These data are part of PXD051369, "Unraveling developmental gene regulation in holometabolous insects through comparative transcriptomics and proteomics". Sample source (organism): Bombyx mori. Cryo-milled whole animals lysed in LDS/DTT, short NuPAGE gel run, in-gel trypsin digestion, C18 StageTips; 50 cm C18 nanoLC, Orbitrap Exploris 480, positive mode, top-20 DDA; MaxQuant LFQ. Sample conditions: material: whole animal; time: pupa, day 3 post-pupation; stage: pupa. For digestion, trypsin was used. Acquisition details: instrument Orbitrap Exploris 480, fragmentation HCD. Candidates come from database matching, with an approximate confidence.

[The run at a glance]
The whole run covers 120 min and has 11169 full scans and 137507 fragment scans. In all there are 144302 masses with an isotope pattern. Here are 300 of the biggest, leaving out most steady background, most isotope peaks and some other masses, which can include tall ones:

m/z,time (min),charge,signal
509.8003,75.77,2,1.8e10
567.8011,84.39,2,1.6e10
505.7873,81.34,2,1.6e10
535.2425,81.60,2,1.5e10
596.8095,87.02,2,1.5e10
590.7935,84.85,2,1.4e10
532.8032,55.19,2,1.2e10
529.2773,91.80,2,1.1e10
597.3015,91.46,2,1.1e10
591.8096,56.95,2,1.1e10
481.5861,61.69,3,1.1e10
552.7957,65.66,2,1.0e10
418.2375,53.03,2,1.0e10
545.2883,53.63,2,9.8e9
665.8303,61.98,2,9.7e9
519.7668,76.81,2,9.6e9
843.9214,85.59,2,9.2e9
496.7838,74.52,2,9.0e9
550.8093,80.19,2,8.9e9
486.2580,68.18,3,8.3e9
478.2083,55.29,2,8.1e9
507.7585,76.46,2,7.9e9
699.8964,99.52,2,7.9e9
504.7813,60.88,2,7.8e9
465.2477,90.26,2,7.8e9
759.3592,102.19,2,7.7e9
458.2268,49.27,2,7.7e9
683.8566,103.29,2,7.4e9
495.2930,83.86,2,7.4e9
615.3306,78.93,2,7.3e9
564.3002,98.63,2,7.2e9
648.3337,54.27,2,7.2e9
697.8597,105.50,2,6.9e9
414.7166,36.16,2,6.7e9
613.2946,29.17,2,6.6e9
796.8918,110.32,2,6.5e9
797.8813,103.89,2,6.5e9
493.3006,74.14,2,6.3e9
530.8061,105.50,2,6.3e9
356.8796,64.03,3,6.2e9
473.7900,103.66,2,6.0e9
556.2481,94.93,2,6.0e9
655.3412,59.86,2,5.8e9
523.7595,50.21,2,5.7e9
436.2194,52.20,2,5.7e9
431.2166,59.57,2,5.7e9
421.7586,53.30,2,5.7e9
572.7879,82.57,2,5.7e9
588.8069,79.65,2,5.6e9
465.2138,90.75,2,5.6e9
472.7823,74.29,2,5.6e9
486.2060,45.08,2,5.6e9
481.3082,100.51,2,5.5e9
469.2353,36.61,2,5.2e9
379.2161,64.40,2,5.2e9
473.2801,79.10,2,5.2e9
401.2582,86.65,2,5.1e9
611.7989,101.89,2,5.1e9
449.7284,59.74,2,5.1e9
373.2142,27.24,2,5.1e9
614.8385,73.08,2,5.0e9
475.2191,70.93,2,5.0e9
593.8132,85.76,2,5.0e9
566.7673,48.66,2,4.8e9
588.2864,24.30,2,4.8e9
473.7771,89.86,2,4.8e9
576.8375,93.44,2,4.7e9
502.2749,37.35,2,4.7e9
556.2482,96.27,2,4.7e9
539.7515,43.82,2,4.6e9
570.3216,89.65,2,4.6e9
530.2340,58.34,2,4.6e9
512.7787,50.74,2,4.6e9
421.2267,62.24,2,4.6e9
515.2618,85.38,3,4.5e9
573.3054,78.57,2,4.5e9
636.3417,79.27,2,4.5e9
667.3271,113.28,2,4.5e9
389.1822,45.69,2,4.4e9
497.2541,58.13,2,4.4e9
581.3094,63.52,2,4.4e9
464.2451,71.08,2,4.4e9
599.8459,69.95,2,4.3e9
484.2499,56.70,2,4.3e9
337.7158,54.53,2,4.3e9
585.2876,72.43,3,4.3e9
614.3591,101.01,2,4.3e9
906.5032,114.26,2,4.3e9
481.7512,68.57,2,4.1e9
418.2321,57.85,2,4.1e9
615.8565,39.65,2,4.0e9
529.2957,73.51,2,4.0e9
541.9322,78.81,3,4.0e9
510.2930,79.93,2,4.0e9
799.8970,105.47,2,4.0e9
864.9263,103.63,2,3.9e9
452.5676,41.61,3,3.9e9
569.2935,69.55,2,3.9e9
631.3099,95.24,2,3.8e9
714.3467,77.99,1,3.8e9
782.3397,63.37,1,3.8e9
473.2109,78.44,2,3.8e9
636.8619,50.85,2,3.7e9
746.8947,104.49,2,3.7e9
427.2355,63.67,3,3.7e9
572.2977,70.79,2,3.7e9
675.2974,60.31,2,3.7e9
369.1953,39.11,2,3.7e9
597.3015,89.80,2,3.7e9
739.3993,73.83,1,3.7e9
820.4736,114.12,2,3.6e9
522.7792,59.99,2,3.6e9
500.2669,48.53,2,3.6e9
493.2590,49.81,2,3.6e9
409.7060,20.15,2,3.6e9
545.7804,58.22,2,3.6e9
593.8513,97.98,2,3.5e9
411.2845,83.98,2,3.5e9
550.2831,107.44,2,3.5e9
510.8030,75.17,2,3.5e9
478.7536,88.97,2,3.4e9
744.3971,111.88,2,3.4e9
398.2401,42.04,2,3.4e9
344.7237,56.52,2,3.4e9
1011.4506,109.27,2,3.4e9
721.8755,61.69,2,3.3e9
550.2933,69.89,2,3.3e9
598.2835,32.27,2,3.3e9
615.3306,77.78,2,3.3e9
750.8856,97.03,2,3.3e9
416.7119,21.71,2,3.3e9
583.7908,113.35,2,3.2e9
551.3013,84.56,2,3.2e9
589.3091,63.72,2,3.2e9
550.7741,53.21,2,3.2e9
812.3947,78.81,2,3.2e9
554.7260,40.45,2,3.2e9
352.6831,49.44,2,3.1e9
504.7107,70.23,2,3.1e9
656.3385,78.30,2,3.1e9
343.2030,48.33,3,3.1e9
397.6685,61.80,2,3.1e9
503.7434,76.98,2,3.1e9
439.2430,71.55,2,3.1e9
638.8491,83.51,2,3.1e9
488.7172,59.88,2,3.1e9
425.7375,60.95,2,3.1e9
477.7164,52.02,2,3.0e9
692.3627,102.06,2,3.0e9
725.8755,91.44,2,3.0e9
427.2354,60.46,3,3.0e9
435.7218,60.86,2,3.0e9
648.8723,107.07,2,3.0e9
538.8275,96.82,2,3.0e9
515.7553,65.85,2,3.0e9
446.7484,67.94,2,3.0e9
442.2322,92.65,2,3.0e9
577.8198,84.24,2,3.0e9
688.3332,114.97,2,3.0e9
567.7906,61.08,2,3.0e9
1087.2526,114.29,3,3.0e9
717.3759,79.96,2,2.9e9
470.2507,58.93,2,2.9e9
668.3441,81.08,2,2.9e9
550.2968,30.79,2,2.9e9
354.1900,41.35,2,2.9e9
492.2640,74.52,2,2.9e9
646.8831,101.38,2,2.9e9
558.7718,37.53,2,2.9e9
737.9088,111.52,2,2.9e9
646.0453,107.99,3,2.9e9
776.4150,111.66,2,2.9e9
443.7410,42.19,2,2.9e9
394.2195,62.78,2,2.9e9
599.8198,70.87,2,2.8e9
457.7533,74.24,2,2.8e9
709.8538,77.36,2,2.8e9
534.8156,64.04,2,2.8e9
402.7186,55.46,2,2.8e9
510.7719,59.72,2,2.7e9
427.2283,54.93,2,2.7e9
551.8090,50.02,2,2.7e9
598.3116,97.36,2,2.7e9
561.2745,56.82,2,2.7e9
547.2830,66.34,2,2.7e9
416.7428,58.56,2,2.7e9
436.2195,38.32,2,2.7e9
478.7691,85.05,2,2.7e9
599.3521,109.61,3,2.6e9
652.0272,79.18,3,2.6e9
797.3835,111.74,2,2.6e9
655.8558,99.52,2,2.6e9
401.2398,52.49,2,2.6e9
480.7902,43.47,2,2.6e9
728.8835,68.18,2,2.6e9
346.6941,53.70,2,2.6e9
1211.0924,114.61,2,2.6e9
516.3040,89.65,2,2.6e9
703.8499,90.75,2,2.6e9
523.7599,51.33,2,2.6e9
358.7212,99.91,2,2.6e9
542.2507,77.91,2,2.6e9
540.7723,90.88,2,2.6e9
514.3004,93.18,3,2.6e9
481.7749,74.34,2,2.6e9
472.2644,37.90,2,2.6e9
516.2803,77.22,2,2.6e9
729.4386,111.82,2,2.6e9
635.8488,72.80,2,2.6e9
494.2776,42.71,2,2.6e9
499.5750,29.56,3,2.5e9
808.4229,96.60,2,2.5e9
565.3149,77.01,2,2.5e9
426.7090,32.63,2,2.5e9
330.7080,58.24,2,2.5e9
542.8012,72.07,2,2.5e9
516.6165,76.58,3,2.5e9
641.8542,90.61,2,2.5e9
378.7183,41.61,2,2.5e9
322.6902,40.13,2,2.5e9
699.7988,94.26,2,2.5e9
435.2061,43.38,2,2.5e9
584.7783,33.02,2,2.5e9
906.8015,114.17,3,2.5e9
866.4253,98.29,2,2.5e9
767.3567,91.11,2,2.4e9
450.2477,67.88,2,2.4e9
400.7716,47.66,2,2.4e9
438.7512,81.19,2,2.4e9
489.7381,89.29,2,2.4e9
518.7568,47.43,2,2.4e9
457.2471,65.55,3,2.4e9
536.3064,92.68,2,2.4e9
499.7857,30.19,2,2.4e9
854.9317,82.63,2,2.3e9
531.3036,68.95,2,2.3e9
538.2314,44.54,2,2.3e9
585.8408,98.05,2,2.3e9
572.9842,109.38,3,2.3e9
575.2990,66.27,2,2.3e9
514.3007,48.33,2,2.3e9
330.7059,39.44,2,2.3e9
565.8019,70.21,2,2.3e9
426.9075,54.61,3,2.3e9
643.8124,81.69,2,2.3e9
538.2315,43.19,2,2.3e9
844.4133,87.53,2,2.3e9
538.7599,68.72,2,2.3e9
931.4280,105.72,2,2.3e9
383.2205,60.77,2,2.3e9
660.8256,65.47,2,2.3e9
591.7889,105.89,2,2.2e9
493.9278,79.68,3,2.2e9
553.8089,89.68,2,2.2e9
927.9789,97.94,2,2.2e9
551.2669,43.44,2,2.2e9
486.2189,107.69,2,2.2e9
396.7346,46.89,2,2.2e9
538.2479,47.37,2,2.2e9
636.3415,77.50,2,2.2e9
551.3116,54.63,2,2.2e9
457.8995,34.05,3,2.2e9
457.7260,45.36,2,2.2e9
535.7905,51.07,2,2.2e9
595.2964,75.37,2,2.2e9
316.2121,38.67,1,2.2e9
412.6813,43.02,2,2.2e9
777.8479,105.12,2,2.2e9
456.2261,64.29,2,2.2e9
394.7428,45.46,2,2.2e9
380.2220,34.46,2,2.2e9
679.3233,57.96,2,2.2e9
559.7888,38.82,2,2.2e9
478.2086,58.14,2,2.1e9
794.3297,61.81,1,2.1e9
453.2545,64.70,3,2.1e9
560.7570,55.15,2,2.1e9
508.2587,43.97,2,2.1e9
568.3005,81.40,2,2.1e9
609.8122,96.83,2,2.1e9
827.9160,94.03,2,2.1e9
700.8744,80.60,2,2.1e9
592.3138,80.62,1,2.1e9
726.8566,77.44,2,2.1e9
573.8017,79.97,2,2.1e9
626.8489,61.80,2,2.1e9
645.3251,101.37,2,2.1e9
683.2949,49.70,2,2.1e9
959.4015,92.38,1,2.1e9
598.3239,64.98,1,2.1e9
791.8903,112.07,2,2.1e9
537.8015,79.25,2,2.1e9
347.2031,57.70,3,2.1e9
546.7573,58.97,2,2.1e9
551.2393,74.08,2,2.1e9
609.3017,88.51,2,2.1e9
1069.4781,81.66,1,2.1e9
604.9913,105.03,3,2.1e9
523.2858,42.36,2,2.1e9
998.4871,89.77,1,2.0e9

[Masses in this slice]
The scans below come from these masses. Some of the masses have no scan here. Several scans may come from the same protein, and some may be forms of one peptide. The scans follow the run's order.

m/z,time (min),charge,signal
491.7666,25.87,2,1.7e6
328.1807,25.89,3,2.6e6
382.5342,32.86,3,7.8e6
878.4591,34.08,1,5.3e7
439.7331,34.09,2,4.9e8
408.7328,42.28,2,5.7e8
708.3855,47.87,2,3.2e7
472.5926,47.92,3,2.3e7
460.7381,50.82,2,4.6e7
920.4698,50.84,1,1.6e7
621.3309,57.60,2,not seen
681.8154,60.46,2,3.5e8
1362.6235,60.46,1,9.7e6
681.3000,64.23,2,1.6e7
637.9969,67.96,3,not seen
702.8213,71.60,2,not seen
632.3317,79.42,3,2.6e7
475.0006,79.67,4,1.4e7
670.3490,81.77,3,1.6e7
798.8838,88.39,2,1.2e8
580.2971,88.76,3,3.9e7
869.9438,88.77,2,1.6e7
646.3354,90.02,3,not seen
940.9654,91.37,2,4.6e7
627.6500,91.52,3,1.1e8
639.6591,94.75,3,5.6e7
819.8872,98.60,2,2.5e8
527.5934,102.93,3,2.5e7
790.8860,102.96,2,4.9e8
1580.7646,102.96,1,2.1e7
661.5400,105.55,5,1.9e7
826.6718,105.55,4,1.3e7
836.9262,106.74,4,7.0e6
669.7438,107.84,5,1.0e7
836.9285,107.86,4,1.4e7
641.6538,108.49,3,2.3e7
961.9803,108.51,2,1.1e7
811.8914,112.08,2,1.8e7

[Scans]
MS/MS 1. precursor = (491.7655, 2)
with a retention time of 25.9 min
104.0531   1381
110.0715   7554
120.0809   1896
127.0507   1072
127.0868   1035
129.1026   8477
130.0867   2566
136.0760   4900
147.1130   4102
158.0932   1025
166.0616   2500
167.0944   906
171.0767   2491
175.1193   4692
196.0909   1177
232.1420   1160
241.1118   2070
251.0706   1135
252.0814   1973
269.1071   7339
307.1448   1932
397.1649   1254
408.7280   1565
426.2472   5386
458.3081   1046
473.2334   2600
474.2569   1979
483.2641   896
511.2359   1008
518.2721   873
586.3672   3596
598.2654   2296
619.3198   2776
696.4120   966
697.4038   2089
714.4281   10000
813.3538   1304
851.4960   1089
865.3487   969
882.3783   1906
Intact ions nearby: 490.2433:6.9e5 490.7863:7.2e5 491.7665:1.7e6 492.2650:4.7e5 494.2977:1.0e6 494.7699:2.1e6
Marked peaks: 104.0531 [M immonium]; 110.0715 [H immonium]; 158.0932 [y1-17]; 175.1193 [y1]; 241.1118 [a2]; 269.1071 [b2]; 397.1649 [b3]; 426.2472 [y7^2]; 458.3081 [y4]; 586.3672 [y5]; 697.4038 [y6-17]; 714.4281 [y6]
Putative IDs: {"MHQQVIAR": "99%"}

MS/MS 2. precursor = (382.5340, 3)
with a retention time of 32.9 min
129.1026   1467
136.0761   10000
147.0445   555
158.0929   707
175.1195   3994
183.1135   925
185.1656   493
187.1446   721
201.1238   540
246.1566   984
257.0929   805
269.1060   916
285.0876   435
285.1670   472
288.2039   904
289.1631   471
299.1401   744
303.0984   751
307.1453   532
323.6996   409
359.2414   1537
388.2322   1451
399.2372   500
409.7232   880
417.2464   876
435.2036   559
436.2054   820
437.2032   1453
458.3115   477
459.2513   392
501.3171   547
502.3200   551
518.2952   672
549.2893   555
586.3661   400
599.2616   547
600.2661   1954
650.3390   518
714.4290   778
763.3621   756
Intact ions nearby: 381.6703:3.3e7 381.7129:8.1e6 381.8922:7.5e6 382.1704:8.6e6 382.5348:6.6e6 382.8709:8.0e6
Compared with scan 1, the neutral mass is about 163.06 Da heavier. Shared peaks include that scan's y1, y4, y5 and y6.
Marked peaks: 136.0761 [Y immonium]; 158.0929 [y1-17]; 175.1195 [y1]; 246.1566 [y2]; 269.1060 [int. MH]; 359.2414 [y3]; 458.3115 [y4]; 586.3661 [y5]; 714.4290 [y6]
Putative IDs: {"YMHQQVIAR": "99%"}

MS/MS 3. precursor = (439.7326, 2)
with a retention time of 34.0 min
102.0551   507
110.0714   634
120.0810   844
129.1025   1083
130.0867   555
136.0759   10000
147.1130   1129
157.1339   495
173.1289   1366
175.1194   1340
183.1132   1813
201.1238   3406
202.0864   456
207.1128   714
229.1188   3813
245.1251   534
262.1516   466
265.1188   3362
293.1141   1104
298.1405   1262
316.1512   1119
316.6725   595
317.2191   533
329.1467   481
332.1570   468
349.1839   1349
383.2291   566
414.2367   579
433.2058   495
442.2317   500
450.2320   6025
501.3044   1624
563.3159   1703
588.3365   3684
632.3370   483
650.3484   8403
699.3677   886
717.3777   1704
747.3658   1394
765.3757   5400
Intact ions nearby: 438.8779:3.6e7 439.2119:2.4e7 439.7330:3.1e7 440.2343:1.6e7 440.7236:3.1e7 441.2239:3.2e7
Marked peaks: 175.1194 [y1]; 201.1238 [a2]; 229.1188 [b2]; 245.1251 [y2-17]; 262.1516 [y2]; 298.1405 [b3-18]; 316.1512 [b3]; 316.6725 [y6-18^2]; 332.1570 [y3-17]; 349.1839 [y3]; 433.2058 [y4-17]; 450.2320 [y4]; 563.3159 [y5]; 632.3370 [y6-18]; 650.3484 [y6]; 747.3658 [y7-18]; 765.3757 [y7]
Putative IDs: {"LDSLTSSR": "99%"}
Likely also present: YESPSGIK, charge 2, m/z 440.72; its peaks: 147.1130 [y1]; 293.1141 [b2]; 317.2191 [y3]; 501.3044 [y5]; 588.3365 [y6]; 717.3777 [y7]

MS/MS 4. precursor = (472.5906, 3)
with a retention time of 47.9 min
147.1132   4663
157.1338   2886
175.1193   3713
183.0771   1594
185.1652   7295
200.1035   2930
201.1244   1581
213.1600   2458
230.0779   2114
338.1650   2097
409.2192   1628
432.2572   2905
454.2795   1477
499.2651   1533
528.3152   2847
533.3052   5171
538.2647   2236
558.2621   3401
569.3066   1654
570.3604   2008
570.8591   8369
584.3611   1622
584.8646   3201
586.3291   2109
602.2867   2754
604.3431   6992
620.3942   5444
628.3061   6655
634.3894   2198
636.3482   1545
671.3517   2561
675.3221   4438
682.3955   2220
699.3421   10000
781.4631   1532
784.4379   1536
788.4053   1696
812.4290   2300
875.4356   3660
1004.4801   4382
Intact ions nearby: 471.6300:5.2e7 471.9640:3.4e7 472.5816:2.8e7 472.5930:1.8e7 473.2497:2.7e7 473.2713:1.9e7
Marked peaks: 175.1193 [y1]; 432.2572 [y4]; 499.2651 [b4]; 533.3052 [y5]; 586.3291 [y6-18]; 604.3431 [y6]; 628.3061 [b5]; 671.3517 [a6]; 699.3421 [b6]; 784.4379 [a7]; 812.4290 [b7]
Putative IDs: {"RNVEEAIATGTVR": "99%"}

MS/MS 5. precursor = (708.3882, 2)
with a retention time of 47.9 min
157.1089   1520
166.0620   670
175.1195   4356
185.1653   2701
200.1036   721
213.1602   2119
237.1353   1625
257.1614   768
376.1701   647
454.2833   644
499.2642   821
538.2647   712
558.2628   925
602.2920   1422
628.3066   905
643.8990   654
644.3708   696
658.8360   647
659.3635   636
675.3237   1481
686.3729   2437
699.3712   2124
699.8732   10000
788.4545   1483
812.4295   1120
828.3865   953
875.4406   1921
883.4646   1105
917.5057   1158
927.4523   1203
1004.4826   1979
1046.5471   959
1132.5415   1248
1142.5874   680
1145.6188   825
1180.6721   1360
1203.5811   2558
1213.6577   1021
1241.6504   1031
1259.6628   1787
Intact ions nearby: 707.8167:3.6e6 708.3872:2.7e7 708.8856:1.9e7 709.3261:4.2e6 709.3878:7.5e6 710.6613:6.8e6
Same neutral mass as scan 4, in a different charge state and at about the same time. Shared peaks include that scan's b4, b5, b7 and y1.
Marked peaks: 157.1089 [y1-18]; 175.1195 [y1]; 257.1614 [y2-17]; 499.2642 [b4]; 628.3066 [b5]; 699.8732 [precursor-17^2]; 812.4295 [b7]; 883.4646 [b8]; 917.5057 [y9]; 1046.5471 [y10]; 1142.5874 [b11]; 1145.6188 [y11]; 1213.6577 [a12]; 1241.6504 [b12]; 1259.6628 [y12]
Putative IDs: {"RNVEEAIATGTVR": "99%"}

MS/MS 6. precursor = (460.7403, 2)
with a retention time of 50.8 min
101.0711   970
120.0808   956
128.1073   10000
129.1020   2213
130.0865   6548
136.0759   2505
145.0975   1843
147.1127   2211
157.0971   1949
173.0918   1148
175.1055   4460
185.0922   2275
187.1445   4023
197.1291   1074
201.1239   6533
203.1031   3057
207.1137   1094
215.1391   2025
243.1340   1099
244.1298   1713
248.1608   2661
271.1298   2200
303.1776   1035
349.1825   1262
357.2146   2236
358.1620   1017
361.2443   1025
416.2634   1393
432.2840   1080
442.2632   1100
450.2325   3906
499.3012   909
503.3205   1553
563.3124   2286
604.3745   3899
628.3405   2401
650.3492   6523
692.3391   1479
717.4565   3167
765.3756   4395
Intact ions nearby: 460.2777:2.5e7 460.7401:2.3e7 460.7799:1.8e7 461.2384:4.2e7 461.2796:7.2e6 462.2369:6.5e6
Compared with scan 3, the neutral mass is about 42.02 Da heavier. Recurring here: that scan's y3, y4, y5, y6 and y7. Shifted by that mass: scan 3's b2 to 271.1298, b3 to 358.1620.
Marked peaks: 128.1073 [a1]; 243.1340 [a2]; 271.1298 [b2]; 349.1825 [y3]; 358.1620 [b3]; 450.2325 [y4]; 563.3124 [y5]; 650.3492 [y6]; 765.3756 [y7]
Putative IDs: {"[Acetyl]-LDSLTSSR": "85%"}

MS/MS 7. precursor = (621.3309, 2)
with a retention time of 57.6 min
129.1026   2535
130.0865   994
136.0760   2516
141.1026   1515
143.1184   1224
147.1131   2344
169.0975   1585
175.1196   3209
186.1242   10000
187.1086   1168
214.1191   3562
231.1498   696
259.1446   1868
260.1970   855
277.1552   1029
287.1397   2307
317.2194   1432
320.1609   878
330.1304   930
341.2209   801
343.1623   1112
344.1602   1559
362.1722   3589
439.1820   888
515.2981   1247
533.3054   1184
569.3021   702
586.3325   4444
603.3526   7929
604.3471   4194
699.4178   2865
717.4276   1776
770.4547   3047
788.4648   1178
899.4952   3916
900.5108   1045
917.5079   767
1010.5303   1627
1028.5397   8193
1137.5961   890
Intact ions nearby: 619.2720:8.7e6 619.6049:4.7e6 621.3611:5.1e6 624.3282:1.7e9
Marked peaks: nothing assigned
Putative IDs: not identified

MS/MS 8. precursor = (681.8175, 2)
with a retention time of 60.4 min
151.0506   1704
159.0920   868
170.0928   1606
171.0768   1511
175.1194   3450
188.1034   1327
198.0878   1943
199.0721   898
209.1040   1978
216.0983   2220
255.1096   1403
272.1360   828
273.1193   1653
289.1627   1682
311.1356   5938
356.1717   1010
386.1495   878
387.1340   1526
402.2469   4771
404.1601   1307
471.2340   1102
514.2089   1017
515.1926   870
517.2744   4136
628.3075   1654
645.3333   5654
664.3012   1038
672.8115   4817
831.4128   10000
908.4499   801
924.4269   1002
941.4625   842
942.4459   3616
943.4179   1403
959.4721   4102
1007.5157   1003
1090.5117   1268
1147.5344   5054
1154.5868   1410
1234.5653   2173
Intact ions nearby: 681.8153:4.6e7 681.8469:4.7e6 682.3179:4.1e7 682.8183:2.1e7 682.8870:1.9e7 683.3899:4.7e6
Marked peaks: 159.0920 [W immonium]; 175.1194 [y1]; 188.1034 [a2]; 198.0878 [b2-18]; 199.0721 [b2-17]; 216.0983 [b2]; 255.1096 [b3-18]; 272.1360 [y2-17]; 273.1193 [b3]; 289.1627 [y2]; 386.1495 [b4-18]; 387.1340 [b4-17]; 402.2469 [y3]; 404.1601 [b4]; 471.2340 [y7-18^2]; 514.2089 [b5-18]; 515.1926 [b5-17]; 517.2744 [y4]; 628.3075 [y5-17]; 645.3333 [y5]; 672.8115 [precursor-18^2]; 831.4128 [y6]; 941.4625 [y7-18]; 942.4459 [y7-17]; 959.4721 [y7]; 1090.5117 [y8]; 1147.5344 [y9]; 1234.5653 [y10]
Putative IDs: {"QSGMQWQDLNR": "99%"}

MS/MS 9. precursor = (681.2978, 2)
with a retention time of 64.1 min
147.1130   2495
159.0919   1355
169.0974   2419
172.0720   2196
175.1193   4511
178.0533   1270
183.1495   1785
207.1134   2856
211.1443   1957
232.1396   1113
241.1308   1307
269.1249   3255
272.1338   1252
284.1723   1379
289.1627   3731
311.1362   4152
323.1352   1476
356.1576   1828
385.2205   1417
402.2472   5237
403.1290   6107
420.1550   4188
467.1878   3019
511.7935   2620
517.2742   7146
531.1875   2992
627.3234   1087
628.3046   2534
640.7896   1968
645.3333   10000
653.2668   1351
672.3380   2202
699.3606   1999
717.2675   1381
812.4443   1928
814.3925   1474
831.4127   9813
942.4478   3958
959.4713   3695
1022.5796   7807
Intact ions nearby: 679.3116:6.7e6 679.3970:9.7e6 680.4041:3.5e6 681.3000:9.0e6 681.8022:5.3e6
Relative to scan 8, this peptide measures about 1.04 Da lighter. Shared peaks include that scan's y1, y2, y3, y4, y5, y6 and y7. Shifted by that mass: scan 8's b4 to 403.1290.
Marked peaks: 159.0919 [W immonium]; 175.1193 [y1]; 272.1338 [y2-17]; 289.1627 [y2]; 385.2205 [y3-17]; 402.2472 [y3]; 403.1290 [b4]; 420.1550 [int. SGM[Oxidation]Q]; 467.1878 [b5-64]; 517.2742 [y4]; 531.1875 [b5]; 627.3234 [y5-18]; 628.3046 [y5-17]; 645.3333 [y5]; 653.2668 [b6-64]; 717.2675 [b6]; 814.3925 [y6-17]; 831.4127 [y6]; 942.4478 [y7-17]; 959.4713 [y7]
Putative IDs: {"[Gln->pyro-Glu]-QSGM[Oxidation]QWQDLNR": "99%"}
Likely also present: GNPAPLITWQHK, charge 2, m/z 681.37; its peaks: 147.1130 [y1]; 172.0720 [b2]; 269.1249 [b3]; 284.1723 [y2]; 699.3606 [y5]; 812.4443 [y6]; 1022.5796 [y8]

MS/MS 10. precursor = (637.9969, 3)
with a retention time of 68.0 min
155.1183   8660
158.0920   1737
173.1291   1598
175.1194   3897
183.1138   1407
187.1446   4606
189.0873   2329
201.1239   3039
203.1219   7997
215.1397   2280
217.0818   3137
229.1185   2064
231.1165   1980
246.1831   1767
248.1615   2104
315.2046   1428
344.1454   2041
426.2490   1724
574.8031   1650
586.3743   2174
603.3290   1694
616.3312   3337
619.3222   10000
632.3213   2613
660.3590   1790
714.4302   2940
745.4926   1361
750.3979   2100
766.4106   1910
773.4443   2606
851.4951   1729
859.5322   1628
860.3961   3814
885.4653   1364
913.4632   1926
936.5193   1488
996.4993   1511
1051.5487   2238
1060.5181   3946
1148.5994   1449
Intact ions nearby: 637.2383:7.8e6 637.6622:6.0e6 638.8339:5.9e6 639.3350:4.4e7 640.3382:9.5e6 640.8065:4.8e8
Marked peaks: 158.0920 [y1-17]; 175.1194 [y1]; 426.2490 [y7^2]; 586.3743 [y5]; 603.3290 [b5]; 616.3312 [precursor-64^3]; 714.4302 [y6]; 750.3979 [b6]; 851.4951 [y7]; 885.4653 [a7]; 913.4632 [b7]; 996.4993 [b8-64]
Putative IDs: {"RGELFFYM[Oxidation]HQQVIAR as its M+1 isotope": "99%"}

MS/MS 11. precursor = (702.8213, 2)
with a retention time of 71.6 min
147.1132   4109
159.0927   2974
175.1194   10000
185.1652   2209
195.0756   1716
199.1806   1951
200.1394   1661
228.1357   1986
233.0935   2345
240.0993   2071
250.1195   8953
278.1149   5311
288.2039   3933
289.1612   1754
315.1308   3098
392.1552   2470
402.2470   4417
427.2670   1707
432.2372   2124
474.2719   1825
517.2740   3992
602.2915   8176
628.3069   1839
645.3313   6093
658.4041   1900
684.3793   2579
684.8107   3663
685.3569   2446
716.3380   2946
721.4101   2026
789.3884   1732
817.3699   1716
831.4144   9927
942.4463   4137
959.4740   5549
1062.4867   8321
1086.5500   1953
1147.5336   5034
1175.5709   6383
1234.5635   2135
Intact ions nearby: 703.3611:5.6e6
Compared with scan 8, this peptide measures about 42.01 Da heavier. The peaks in common include scan 8's y2, y3, y4, y5, y6, y7, y9 and y10. Moved by the same mass: that scan's b3 to 315.1308.
Marked peaks: 159.0927 [W immonium]; 175.1194 [y1]; 200.1394 [int. LN-28]; 228.1357 [int. LN]; 240.0993 [b2-18]; 289.1612 [y2]; 315.1308 [b3]; 402.2470 [y3]; 517.2740 [y4]; 628.3069 [y5-17]; 645.3313 [y5]; 831.4144 [y6]; 942.4463 [y7-17]; 959.4740 [y7]; 1147.5336 [y9]; 1234.5635 [y10]
Putative IDs: {"[Acetyl]-QSGMQWQDLNR": "90%"}

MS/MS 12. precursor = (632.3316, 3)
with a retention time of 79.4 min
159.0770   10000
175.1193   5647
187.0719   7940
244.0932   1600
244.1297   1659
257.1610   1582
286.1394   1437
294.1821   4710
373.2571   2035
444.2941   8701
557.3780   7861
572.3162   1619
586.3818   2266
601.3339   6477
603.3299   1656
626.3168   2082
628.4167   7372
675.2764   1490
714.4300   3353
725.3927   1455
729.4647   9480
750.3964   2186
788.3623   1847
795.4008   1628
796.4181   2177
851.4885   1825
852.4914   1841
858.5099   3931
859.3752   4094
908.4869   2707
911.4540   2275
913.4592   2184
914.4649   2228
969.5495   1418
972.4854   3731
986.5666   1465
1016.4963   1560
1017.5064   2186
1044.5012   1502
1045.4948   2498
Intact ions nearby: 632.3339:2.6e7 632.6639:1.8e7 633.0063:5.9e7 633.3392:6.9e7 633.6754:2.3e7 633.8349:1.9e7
Marked peaks: 175.1193 [y1]; 603.3299 [b5]; 714.4300 [y6]; 750.3964 [b6]; 851.4885 [y7]; 852.4914 [y7 13C]; 913.4592 [b7]; 914.4649 [b7 13C]; 1044.5012 [b8]
Putative IDs: {"RGELFFYMHQQVIAR": "90%"}

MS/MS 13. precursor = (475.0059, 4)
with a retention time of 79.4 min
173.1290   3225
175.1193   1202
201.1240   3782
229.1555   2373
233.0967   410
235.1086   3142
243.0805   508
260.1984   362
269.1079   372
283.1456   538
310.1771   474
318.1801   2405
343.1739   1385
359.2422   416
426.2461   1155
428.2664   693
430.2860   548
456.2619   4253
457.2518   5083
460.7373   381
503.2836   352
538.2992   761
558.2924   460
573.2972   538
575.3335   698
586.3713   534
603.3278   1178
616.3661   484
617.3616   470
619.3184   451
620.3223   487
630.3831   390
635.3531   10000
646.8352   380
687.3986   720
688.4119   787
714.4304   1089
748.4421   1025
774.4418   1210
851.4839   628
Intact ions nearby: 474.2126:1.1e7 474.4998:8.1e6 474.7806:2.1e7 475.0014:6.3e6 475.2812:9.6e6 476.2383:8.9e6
Marked peaks: 175.1193 [y1]; 343.1739 [b3]; 359.2422 [y3]; 426.2461 [y7^2]; 428.2664 [a4]; 456.2619 [b4]; 573.2972 [y9^2]; 575.3335 [a5]; 586.3713 [y5]; 603.3278 [b5]; 646.8352 [y10^2]; 714.4304 [y6]; 851.4839 [y7]
Putative IDs: {"RGELFFYMHQQVIAR as its M+2 isotope": "90%"}

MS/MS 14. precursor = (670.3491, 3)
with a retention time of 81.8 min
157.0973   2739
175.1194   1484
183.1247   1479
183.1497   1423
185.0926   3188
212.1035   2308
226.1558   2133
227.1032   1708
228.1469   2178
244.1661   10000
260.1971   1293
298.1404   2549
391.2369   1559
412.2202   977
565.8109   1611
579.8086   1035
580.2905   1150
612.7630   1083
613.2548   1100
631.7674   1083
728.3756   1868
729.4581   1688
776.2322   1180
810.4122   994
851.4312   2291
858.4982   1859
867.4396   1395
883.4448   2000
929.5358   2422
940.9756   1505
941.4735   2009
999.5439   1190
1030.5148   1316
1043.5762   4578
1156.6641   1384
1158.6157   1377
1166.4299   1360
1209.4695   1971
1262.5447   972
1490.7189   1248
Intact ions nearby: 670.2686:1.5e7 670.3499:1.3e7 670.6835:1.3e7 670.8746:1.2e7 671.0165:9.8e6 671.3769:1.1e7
Marked peaks: 226.1558 [y2-18]; 244.1661 [y2]; 298.1404 [int. PEA]; 391.2369 [y3]; 579.8086 [b9^2]; 728.3756 [b12^2]; 851.4312 [y7]; 867.4396 [y14^2]; 883.4448 [b14^2]; 940.9756 [y15^2]; 941.4735 [y15^2 13C]; 1158.6157 [b9]
Putative IDs: {"KFSNWREPIPEAYFPK": "90%"}
Likely also present: SPINAEGVDVVLK, charge 2, m/z 670.87; its peaks: 185.0926 [b2]; 260.1971 [y2]; 412.2202 [b4]; 729.4581 [y7]; 858.4982 [y8]; 929.5358 [y9]; 1043.5762 [y10]; 1156.6641 [y11]

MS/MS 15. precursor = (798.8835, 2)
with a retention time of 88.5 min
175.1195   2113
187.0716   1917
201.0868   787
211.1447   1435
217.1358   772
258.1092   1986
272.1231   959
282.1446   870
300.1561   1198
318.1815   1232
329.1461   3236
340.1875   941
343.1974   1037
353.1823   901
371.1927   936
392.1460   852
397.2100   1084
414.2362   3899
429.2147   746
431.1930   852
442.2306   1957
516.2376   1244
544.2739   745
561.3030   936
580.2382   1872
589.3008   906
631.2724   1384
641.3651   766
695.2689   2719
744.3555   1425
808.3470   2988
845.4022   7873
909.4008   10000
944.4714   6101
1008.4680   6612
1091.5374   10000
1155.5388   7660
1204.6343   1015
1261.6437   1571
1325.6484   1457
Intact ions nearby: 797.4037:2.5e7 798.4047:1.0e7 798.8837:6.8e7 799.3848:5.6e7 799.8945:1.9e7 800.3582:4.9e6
Marked peaks: 175.1195 [y1]; 187.0716 [int. EG]; 201.0868 [int. AE]; 258.1092 [int. AEG]; 272.1231 [b3]; 282.1446 [int. EGL-18]; 300.1561 [int. EGL]; 318.1815 [int. GLF]; 329.1461 [b4]; 371.1927 [int. AEGL]; 414.2362 [a5]; 442.2306 [b5]; 561.3030 [a6]; 580.2382 [y4]; 589.3008 [b6]; 631.2724 [y5-64]; 695.2689 [y5]; 744.3555 [y6-64]; 808.3470 [y6]; 845.4022 [y7-64]; 909.4008 [y7]; 944.4714 [y8-64]; 1008.4680 [y8]; 1091.5374 [y9-64]; 1155.5388 [y9]; 1261.6437 [y11-64]; 1325.6484 [y11]
Putative IDs: {"AAEGLFVTIDEM[Oxidation]ER": "99%"}

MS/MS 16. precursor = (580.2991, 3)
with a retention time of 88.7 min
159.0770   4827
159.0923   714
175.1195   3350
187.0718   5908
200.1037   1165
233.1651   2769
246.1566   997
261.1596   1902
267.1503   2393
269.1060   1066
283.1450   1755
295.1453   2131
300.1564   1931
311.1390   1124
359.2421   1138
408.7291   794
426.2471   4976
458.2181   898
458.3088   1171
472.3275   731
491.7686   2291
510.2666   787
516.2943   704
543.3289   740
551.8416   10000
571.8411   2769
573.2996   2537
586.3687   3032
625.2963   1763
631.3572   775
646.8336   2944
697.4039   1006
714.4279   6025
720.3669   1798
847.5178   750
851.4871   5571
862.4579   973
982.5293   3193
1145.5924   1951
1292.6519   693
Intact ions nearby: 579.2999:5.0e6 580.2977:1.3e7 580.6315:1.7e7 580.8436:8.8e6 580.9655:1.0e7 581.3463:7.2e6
Against scan 12, the neutral mass is about 156.10 Da lighter. Shared peaks include scan 12's y1, y6 and y7.
Marked peaks: 159.0770 [a2]; 175.1195 [y1]; 187.0718 [b2]; 233.1651 [int. LF-28]; 246.1566 [y2]; 261.1596 [int. LF]; 267.1503 [int. FF-28]; 269.1060 [int. MH]; 283.1450 [int. FY-28]; 295.1453 [int. FF]; 300.1564 [b3]; 311.1390 [int. FY]; 359.2421 [y3]; 426.2471 [y7^2]; 458.3088 [y4]; 491.7686 [y8^2]; 573.2996 [y9^2]; 586.3687 [y5]; 646.8336 [y10^2]; 697.4039 [y6-17]; 714.4279 [y6]; 720.3669 [y11^2]; 851.4871 [y7]; 982.5293 [y8]; 1145.5924 [y9]; 1292.6519 [y10]
Putative IDs: {"GELFFYMHQQVIAR": "99%"}

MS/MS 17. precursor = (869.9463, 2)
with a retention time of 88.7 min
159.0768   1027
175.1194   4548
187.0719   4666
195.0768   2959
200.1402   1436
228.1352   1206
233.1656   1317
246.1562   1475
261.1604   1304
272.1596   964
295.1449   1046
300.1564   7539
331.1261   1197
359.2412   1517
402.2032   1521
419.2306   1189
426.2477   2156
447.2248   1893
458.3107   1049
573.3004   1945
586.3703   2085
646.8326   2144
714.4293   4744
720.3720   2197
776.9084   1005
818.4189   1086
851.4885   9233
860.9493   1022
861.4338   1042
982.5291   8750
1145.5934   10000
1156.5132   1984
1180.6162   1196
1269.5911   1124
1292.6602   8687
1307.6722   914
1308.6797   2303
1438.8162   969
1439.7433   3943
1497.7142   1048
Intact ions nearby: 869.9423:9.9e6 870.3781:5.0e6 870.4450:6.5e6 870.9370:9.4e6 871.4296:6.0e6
The same neutral mass as scan 16, at another charge and at about the same time. Recurring here: scan 16's y7, y7^2, y8, y9, y9^2, y10, y10^2 and y11^2.
Marked peaks: 159.0768 [a2]; 175.1194 [y1]; 187.0719 [b2]; 200.1402 [int. QV-28]; 228.1352 [int. QV]; 233.1656 [int. LF-28]; 246.1562 [y2]; 261.1604 [int. LF]; 272.1596 [a3]; 295.1449 [int. FF]; 300.1564 [b3]; 359.2412 [y3]; 419.2306 [a4]; 426.2477 [y7^2]; 447.2248 [b4]; 458.3107 [y4]; 573.3004 [y9^2]; 586.3703 [y5]; 646.8326 [y10^2]; 714.4293 [y6]; 720.3720 [y11^2]; 776.9084 [y12^2]; 851.4885 [y7]; 861.4338 [precursor-17^2]; 982.5291 [y8]; 1145.5934 [y9]; 1292.6602 [y10]; 1439.7433 [y11]
Putative IDs: {"GELFFYMHQQVIAR": "90%"}

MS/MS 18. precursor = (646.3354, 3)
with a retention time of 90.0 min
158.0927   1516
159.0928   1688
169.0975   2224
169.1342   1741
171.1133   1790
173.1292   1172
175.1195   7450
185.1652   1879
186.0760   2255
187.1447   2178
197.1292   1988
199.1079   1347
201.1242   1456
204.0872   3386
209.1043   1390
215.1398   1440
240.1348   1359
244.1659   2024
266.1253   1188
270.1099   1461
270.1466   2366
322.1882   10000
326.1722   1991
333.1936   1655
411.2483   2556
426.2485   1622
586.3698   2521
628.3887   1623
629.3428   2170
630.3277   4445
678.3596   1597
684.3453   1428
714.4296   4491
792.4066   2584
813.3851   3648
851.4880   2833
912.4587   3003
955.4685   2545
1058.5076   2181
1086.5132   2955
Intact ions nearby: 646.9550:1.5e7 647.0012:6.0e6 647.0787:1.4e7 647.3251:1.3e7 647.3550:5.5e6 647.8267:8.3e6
Marked peaks: 158.0927 [y1-17]; 175.1195 [y1]; 426.2485 [y7^2]; 586.3698 [y5]; 714.4296 [y6]; 792.4066 [b6]; 851.4880 [y7]; 955.4685 [b7]; 1086.5132 [b8]
Putative IDs: {"[Acetyl]-RGELFFYMHQQVIAR": "25%"}

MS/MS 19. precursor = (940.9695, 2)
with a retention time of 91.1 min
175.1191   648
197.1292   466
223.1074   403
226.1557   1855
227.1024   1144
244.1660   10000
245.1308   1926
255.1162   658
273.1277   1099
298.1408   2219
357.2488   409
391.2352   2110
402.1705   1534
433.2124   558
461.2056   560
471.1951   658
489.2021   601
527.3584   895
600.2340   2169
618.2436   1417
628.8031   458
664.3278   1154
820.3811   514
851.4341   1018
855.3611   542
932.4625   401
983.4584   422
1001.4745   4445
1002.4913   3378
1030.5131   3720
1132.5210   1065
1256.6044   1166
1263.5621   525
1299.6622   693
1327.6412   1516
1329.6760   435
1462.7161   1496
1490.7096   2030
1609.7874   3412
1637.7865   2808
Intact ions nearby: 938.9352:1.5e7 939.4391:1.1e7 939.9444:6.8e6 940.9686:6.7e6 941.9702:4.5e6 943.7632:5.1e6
Relative to scan 14, the neutral mass is about 128.10 Da lighter. Recurring here: that scan's y2, y3 and y7. Moved by the same mass, divided by the ion's charge: that scan's b9 to 1030.5131 (b8 here), b12^2 to 664.3278 (b11^2 here).
Marked peaks: 226.1557 [y2-18]; 227.1024 [int. EP]; 244.1660 [y2]; 245.1308 [int. FP]; 298.1408 [int. PEA]; 391.2352 [y3]; 461.2056 [int. PEAY]; 628.8031 [b10^2]; 664.3278 [b11^2]; 820.3811 [b6]; 851.4341 [y7]; 932.4625 [precursor-17^2]; 1030.5131 [b8]; 1256.6044 [b10]; 1327.6412 [b11]; 1329.6760 [y11-17]; 1462.7161 [a12]; 1490.7096 [b12]; 1609.7874 [a13]; 1637.7865 [b13]
Putative IDs: {"FSNWREPIPEAYFPK": "90%"}

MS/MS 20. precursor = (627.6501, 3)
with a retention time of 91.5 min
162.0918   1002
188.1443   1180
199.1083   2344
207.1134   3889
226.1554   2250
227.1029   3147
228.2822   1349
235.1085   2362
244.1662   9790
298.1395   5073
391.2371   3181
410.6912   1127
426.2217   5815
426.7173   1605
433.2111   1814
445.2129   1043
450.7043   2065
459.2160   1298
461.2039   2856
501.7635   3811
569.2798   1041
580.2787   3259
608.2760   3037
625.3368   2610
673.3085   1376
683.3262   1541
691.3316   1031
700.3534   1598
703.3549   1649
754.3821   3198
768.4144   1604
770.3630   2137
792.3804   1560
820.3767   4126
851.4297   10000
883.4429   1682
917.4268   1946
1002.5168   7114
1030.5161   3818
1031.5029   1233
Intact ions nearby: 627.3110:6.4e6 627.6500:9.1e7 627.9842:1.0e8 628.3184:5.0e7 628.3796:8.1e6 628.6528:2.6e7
Same neutral mass as scan 19, at another charge and at about the same time. Recurring here: scan 19's b6, b8, y2, y3 and y7.
Marked peaks: 199.1083 [int. EP-28]; 207.1134 [a2]; 226.1554 [y2-18]; 227.1029 [int. EP]; 235.1085 [b2]; 244.1662 [y2]; 298.1395 [int. PEA]; 391.2371 [y3]; 410.6912 [b6^2]; 426.2217 [y7^2]; 450.7043 [b7-17^2]; 459.2160 [b7^2]; 461.2039 [int. PEAY]; 608.2760 [int. PEAYF]; 625.3368 [y5]; 691.3316 [b5]; 754.3821 [y6]; 792.3804 [a6]; 820.3767 [b6]; 851.4297 [y7]; 917.4268 [b7]; 1002.5168 [a8]; 1030.5161 [b8]
Putative IDs: {"FSNWREPIPEAYFPK": "99%"}

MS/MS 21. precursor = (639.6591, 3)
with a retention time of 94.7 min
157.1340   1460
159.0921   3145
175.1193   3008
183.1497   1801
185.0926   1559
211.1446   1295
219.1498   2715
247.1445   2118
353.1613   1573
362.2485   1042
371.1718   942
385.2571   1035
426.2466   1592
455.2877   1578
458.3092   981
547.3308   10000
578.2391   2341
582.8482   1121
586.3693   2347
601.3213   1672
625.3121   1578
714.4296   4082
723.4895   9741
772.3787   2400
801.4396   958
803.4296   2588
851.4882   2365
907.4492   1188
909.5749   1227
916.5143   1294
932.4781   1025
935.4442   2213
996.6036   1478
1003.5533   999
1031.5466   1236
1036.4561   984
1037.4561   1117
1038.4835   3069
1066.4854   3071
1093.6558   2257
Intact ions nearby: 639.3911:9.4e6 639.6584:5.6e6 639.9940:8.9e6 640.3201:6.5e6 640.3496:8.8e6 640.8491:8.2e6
Relative to scan 12, this peptide measures about 21.98 Da heavier. Recurring here: that scan's y1, y6 and y7. Shifted by that mass: scan 12's b5 to 625.3121, b6 to 772.3787, b7 to 935.4442, b8 to 1066.4854.
Marked peaks: 175.1193 [y1]; 426.2466 [y7^2]; 458.3092 [y4]; 586.3693 [y5]; 625.3121 [b5]; 714.4296 [y6]; 772.3787 [b6]; 851.4882 [y7]; 907.4492 [a7]; 935.4442 [b7]; 1038.4835 [a8]; 1066.4854 [b8]
Putative IDs: {"RGELFFYMHQQVIAR and a sodium ion in place of a proton (+21.982 Da), position not fixed by the fragments": "90%"}

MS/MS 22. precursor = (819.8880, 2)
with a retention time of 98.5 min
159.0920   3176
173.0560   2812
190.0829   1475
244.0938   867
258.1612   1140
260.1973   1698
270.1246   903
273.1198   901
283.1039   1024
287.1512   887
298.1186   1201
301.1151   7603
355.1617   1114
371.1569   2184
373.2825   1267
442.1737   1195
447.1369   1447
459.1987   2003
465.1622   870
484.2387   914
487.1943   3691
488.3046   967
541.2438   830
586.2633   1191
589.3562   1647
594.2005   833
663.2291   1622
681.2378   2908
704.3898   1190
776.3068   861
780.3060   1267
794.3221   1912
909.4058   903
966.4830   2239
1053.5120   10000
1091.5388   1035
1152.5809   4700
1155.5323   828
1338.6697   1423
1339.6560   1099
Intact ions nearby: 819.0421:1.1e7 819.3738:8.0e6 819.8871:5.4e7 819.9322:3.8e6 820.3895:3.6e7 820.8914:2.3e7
Marked peaks: 371.1569 [b4]; 484.2387 [b5]; 909.4058 [y7]; 1091.5388 [y9-64]; 1155.5323 [y9]
Putative IDs: {"[Acetyl]-AAEGLFVTIDEM[Oxidation]ER": "30%"}

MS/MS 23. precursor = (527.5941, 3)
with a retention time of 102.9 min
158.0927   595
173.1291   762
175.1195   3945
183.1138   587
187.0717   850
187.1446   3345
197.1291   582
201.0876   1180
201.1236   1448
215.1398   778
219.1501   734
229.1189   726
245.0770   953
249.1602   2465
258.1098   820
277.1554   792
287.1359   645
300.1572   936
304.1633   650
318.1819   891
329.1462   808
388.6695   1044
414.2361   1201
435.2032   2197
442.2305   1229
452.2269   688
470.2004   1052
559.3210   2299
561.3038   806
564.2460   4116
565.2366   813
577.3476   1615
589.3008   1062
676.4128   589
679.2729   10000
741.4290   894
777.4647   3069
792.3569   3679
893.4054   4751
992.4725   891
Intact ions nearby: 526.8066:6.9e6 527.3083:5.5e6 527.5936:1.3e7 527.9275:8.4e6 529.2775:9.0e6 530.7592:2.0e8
Relative to scan 15, this peptide measures about 15.99 Da lighter. Recurring here: scan 15's b4, b5, b6 and y1. Shifted by that mass: that scan's y4 to 564.2460, y5 to 679.2729, y6 to 792.3569, y7 to 893.4054, y8 to 992.4725.
Marked peaks: 158.0927 [y1-17]; 173.1291 [int. VT-28]; 175.1195 [y1]; 183.1138 [int. VT-18]; 187.0717 [int. EG]; 187.1446 [int. TI-28]; 197.1291 [int. TI-18]; 201.0876 [int. AE]; 201.1236 [int. VT]; 215.1398 [int. TI]; 229.1189 [int. ID]; 245.0770 [int. DE]; 258.1098 [int. AEG]; 287.1359 [y2-17]; 300.1572 [int. EGL]; 304.1633 [y2]; 318.1819 [int. GLF]; 329.1462 [b4]; 414.2361 [a5]; 435.2032 [y3]; 442.2305 [b5]; 561.3038 [a6]; 564.2460 [y4]; 589.3008 [b6]; 679.2729 [y5]; 792.3569 [y6]; 893.4054 [y7]; 992.4725 [y8]
Putative IDs: {"AAEGLFVTIDEMER": "99%"}

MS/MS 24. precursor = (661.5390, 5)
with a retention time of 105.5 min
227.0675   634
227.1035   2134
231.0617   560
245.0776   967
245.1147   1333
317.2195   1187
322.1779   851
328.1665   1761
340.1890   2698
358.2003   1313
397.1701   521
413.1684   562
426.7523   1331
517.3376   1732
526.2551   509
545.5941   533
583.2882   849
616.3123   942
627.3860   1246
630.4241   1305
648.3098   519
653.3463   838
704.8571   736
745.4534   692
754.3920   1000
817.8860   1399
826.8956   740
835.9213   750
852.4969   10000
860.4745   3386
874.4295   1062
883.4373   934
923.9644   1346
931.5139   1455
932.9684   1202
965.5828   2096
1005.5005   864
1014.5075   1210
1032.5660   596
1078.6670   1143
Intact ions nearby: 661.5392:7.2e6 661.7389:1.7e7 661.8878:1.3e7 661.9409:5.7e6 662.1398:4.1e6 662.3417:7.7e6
Marked peaks: 227.0675 [b2-18]; 245.0776 [b2]; 317.2195 [y3]; 397.1701 [b4-18]; 517.3376 [y5]; 630.4241 [y6]; 745.4534 [y7]; 817.8860 [b13-18^2]; 826.8956 [b13^2]; 860.4745 [y8]; 874.4295 [b14-18^2]; 883.4373 [b14^2]; 923.9644 [b15-18^2]; 931.5139 [y9]; 932.9684 [b15^2]; 1005.5005 [b16-18^2]; 1014.5075 [b16^2]; 1032.5660 [y10]
Putative IDs: {"EDIGINLHHYHWHLVYPFTAN[Deamidated]DLSIVAK": "90%"}

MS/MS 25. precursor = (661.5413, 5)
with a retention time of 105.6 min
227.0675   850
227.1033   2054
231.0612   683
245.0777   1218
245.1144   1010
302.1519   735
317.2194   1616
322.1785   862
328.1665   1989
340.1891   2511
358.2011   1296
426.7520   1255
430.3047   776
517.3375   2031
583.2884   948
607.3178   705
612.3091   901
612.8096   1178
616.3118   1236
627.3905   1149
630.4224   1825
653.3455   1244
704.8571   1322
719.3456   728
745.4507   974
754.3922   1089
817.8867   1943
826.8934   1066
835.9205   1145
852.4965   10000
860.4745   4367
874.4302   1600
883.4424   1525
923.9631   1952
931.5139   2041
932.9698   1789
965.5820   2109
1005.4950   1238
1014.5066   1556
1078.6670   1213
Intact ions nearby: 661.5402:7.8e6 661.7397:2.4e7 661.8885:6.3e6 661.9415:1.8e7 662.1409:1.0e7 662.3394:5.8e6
Same precursor as scan 24 and at about the same time. The peaks in common include that scan's b15^2, b16^2, y3, y5, y6, y7, y8 and y9.
Marked peaks: 227.0675 [b2-18]; 231.0612 [int. N[Deamidated]D]; 245.0777 [b2]; 317.2194 [y3]; 430.3047 [y4]; 517.3375 [y5]; 630.4224 [y6]; 745.4507 [y7]; 817.8867 [b13-18^2]; 826.8934 [b13^2]; 860.4745 [y8]; 883.4424 [b14^2]; 923.9631 [b15-18^2]; 931.5139 [y9]; 932.9698 [b15^2]; 1005.4950 [b16-18^2]; 1014.5066 [b16^2]
Putative IDs: {"EDIGINLHHYHWHLVYPFTAN[Deamidated]DLSIVAK": "90%"}

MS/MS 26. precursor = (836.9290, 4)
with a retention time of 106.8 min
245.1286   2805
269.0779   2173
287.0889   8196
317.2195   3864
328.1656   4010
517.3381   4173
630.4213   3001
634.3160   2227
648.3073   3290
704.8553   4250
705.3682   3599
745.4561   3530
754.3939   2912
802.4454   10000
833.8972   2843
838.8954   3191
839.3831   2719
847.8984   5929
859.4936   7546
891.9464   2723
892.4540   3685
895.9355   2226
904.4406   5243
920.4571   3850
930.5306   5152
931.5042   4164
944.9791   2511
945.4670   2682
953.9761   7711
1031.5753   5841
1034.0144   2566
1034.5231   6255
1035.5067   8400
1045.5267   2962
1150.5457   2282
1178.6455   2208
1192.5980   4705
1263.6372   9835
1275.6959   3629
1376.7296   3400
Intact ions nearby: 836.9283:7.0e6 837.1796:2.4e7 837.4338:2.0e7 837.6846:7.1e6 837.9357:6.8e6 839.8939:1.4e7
Marked peaks: nothing assigned
Putative IDs: unidentified

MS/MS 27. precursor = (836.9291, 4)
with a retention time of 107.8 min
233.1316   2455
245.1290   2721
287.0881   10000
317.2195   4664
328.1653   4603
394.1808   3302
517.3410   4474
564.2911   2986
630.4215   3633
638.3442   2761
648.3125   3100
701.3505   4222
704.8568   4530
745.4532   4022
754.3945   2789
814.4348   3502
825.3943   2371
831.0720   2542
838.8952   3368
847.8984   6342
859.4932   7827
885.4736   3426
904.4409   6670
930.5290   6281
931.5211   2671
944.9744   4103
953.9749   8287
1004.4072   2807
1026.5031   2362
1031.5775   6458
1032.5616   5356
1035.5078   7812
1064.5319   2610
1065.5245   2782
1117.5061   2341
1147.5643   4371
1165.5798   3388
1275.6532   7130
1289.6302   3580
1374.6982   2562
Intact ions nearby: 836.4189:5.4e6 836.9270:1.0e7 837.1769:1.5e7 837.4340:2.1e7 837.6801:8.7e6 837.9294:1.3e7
Marked peaks: nothing assigned
Putative IDs: unknown

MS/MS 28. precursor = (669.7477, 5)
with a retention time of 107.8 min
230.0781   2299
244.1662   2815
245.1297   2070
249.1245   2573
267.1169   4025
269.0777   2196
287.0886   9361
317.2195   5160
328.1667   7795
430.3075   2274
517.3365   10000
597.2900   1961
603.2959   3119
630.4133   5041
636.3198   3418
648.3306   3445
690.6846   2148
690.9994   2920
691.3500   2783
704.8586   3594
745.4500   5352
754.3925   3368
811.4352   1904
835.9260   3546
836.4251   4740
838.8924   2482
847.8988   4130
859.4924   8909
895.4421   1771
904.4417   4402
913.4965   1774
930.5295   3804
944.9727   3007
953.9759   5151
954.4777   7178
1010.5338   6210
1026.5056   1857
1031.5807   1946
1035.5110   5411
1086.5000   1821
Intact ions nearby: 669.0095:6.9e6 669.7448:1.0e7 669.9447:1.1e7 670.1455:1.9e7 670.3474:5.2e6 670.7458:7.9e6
Marked peaks: nothing assigned
Putative IDs: unknown

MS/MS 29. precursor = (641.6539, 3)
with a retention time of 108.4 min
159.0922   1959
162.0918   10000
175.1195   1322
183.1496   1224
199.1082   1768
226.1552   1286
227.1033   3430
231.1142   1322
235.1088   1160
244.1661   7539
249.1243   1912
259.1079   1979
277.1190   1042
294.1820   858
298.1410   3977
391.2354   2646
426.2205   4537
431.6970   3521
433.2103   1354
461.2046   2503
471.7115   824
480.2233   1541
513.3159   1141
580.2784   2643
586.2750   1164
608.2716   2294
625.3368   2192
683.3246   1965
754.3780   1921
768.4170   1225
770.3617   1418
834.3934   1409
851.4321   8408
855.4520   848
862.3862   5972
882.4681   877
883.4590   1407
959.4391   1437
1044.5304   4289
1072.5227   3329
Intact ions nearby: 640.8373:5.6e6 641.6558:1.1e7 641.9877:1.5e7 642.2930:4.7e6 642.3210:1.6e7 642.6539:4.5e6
Compared with scan 20, this peptide measures about 42.01 Da heavier. Recurring here: scan 20's y2, y3, y5, y6, y7 and y7^2. Moved by the same mass, divided by the ion's charge: scan 20's b2 to 277.1190, b6 to 862.3862, b6^2 to 431.6970, b7 to 959.4391, b7^2 to 480.2233.
Marked peaks: 159.0922 [W immonium]; 162.0918 [a1]; 199.1082 [int. EP-28]; 226.1552 [y2-18]; 227.1033 [int. EP]; 235.1088 [int. AY]; 244.1661 [y2]; 249.1243 [a2]; 259.1079 [b2-18]; 277.1190 [b2]; 298.1410 [int. PEA]; 391.2354 [y3]; 426.2205 [y7^2]; 431.6970 [b6^2]; 461.2046 [int. PEAY]; 471.7115 [b7-17^2]; 480.2233 [b7^2]; 586.2750 [int. NWRE]; 608.2716 [int. PEAYF]; 625.3368 [y5]; 754.3780 [y6]; 834.3934 [a6]; 851.4321 [y7]; 862.3862 [b6]; 959.4391 [b7]; 1044.5304 [a8]; 1072.5227 [b8]
Putative IDs: {"[Acetyl]-FSNWREPIPEAYFPK": "75%"}

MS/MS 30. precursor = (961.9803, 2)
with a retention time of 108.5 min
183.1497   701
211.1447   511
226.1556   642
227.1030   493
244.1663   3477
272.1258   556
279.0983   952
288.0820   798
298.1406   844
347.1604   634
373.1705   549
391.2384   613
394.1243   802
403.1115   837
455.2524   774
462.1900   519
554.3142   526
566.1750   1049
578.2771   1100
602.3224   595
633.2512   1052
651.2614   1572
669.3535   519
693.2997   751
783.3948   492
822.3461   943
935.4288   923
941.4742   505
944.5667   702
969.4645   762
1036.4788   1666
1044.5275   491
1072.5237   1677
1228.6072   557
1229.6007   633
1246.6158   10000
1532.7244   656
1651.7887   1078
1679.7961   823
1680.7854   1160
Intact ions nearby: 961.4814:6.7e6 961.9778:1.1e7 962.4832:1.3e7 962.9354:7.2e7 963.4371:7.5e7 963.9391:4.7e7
Marked peaks: 226.1556 [y2-18]; 244.1663 [y2]; 391.2384 [y3]; 1044.5275 [a8]; 1072.5237 [b8]; 1532.7244 [b12]; 1651.7887 [a13]; 1679.7961 [b13]; 1680.7854 [b13 13C]
Putative IDs: {"[Acetyl]-FSNWREPIPEAYFPK": "30%"}

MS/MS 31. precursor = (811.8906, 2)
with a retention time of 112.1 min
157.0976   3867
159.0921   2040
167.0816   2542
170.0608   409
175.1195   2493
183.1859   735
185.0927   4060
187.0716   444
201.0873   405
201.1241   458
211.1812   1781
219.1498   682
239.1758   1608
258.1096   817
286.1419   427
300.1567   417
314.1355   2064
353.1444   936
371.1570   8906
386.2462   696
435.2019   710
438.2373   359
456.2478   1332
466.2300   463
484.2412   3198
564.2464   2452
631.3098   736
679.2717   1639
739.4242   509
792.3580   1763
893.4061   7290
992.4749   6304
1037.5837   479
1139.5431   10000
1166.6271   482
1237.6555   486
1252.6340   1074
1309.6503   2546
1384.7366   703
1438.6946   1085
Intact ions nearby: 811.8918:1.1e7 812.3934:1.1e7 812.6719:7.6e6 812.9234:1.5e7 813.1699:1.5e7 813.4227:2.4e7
Compared with scan 23, this peptide measures about 42.01 Da heavier. Shared peaks include scan 23's y1, y3, y4, y5, y6, y7 and y8. Moved by the same mass: that scan's b4 to 371.1570, b5 to 484.2412, b6 to 631.3098.
Marked peaks: 157.0976 [a2]; 167.0816 [b2-18]; 175.1195 [y1]; 185.0927 [b2]; 187.0716 [int. EG]; 201.0873 [int. AE]; 201.1241 [int. VT]; 258.1096 [int. AEG]; 286.1419 [a3]; 300.1567 [int. EGL]; 314.1355 [b3]; 353.1444 [b4-18]; 371.1570 [b4]; 435.2019 [y3]; 456.2478 [a5]; 466.2300 [b5-18]; 484.2412 [b5]; 564.2464 [y4]; 631.3098 [b6]; 679.2717 [y5]; 792.3580 [y6]; 893.4061 [y7]; 992.4749 [y8]; 1139.5431 [y9]; 1252.6340 [y10]; 1309.6503 [y11]; 1438.6946 [y12]
Putative IDs: {"[Acetyl]-AAEGLFVTIDEMER": "80%"}

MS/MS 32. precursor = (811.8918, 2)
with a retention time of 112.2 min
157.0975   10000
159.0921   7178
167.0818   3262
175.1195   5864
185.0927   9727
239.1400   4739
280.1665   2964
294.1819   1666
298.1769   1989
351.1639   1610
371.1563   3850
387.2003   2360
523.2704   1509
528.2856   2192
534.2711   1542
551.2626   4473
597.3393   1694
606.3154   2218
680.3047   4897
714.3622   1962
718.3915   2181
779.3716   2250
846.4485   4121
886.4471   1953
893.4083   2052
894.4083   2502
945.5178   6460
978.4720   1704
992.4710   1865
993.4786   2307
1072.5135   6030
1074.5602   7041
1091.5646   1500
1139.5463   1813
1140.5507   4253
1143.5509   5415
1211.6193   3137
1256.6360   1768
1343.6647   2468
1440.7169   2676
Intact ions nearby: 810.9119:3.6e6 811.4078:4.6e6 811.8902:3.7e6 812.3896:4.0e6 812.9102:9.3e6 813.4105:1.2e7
Marked peaks: 157.0975 [a2]; 167.0818 [b2-18]; 175.1195 [y1]; 185.0927 [b2]; 371.1563 [b4]; 893.4083 [y7]; 992.4710 [y8]; 993.4786 [y8 13C]; 1139.5463 [y9]
Putative IDs: {"[Acetyl]-AAEGLFVTIDEMER": "35%"}

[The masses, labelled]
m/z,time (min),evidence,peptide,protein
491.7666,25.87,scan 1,MHQQVIAR,Phenoloxidase subunit 2 (Q27452)
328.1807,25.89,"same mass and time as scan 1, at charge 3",MHQQVIAR,Phenoloxidase subunit 2 (Q27452)
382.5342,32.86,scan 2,YMHQQVIAR,Phenoloxidase subunit 2 (Q27452)
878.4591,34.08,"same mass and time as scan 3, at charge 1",LDSLTSSR,Phenoloxidase subunit 2 (Q27452)
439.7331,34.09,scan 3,LDSLTSSR,Phenoloxidase subunit 2 (Q27452)
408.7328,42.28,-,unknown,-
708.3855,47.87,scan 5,RNVEEAIATGTVR,Phenoloxidase subunit 2 (Q27452)
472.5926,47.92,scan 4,RNVEEAIATGTVR,Phenoloxidase subunit 2 (Q27452)
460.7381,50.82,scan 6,[Acetyl]-LDSLTSSR,Phenoloxidase subunit 2 (Q27452)
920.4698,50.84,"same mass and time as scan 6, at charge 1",[Acetyl]-LDSLTSSR,Phenoloxidase subunit 2 (Q27452)
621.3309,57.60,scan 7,unknown,-
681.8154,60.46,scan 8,QSGMQWQDLNR,Phenoloxidase subunit 2 (Q27452)
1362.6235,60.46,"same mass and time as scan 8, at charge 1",QSGMQWQDLNR,Phenoloxidase subunit 2 (Q27452)
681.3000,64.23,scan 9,[Gln->pyro-Glu]-QSGM[Oxidation]QWQDLNR,Phenoloxidase subunit 2 (Q27452)
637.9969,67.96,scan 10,RGELFFYM[Oxidation]HQQVIAR as its M+1 isotope,Phenoloxidase subunit 2 (Q27452)
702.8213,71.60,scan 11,[Acetyl]-QSGMQWQDLNR,Phenoloxidase subunit 2 (Q27452)
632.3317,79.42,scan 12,RGELFFYMHQQVIAR,Phenoloxidase subunit 2 (Q27452)
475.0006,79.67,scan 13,RGELFFYMHQQVIAR as its M+2 isotope,Phenoloxidase subunit 2 (Q27452)
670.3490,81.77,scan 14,KFSNWREPIPEAYFPK,Phenoloxidase subunit 2 (Q27452)
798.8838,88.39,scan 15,AAEGLFVTIDEM[Oxidation]ER,Phenoloxidase subunit 2 (Q27452)
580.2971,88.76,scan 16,GELFFYMHQQVIAR,Phenoloxidase subunit 2 (Q27452)
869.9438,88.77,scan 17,GELFFYMHQQVIAR,Phenoloxidase subunit 2 (Q27452)
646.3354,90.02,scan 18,[Acetyl]-RGELFFYMHQQVIAR (only a guess),"Phenoloxidase subunit 2 (Q27452), if the peptide is right"
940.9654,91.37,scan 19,FSNWREPIPEAYFPK,Phenoloxidase subunit 2 (Q27452)
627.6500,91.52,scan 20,FSNWREPIPEAYFPK,Phenoloxidase subunit 2 (Q27452)
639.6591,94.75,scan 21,RGELFFYMHQQVIAR + a sodium ion in place of a proton (+21.982 Da) (site open),Phenoloxidase subunit 2 (Q27452)
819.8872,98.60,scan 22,[Acetyl]-AAEGLFVTIDEM[Oxidation]ER (only a guess),"Phenoloxidase subunit 2 (Q27452), if the peptide is right"
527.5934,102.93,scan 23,AAEGLFVTIDEMER,Phenoloxidase subunit 2 (Q27452)
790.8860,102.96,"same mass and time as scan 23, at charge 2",AAEGLFVTIDEMER,Phenoloxidase subunit 2 (Q27452)
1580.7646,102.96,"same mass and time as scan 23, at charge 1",AAEGLFVTIDEMER,Phenoloxidase subunit 2 (Q27452)
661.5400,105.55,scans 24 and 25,EDIGINLHHYHWHLVYPFTAN[Deamidated]DLSIVAK,Phenoloxidase subunit 2 (Q27452)
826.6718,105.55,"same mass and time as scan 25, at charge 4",EDIGINLHHYHWHLVYPFTAN[Deamidated]DLSIVAK,Phenoloxidase subunit 2 (Q27452)
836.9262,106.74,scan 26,unknown,-
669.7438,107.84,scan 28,unknown,-
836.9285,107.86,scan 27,unknown,-
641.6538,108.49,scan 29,[Acetyl]-FSNWREPIPEAYFPK (uncertain),"Phenoloxidase subunit 2 (Q27452), if the peptide is right"
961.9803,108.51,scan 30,[Acetyl]-FSNWREPIPEAYFPK (only a guess),"Phenoloxidase subunit 2 (Q27452), if the peptide is right"
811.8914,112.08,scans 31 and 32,[Acetyl]-AAEGLFVTIDEMER (uncertain),"Phenoloxidase subunit 2 (Q27452), if the peptide is right"

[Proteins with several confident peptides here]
- Scans 1, 2, 3, 4, 5, 6, 8, 9, 10, 11, 12, 13, 14, 15, 16, 17, 19, 20, 21, 23, 24 and 25: 11 peptides of Phenoloxidase subunit 2 (Q27452). These scans cover residues 205-232, 235-249, 264-287, 293-317 and 320-332 of its 693 residues. Scans 18, 22, 29, 30, 31 and 32 may belong here too.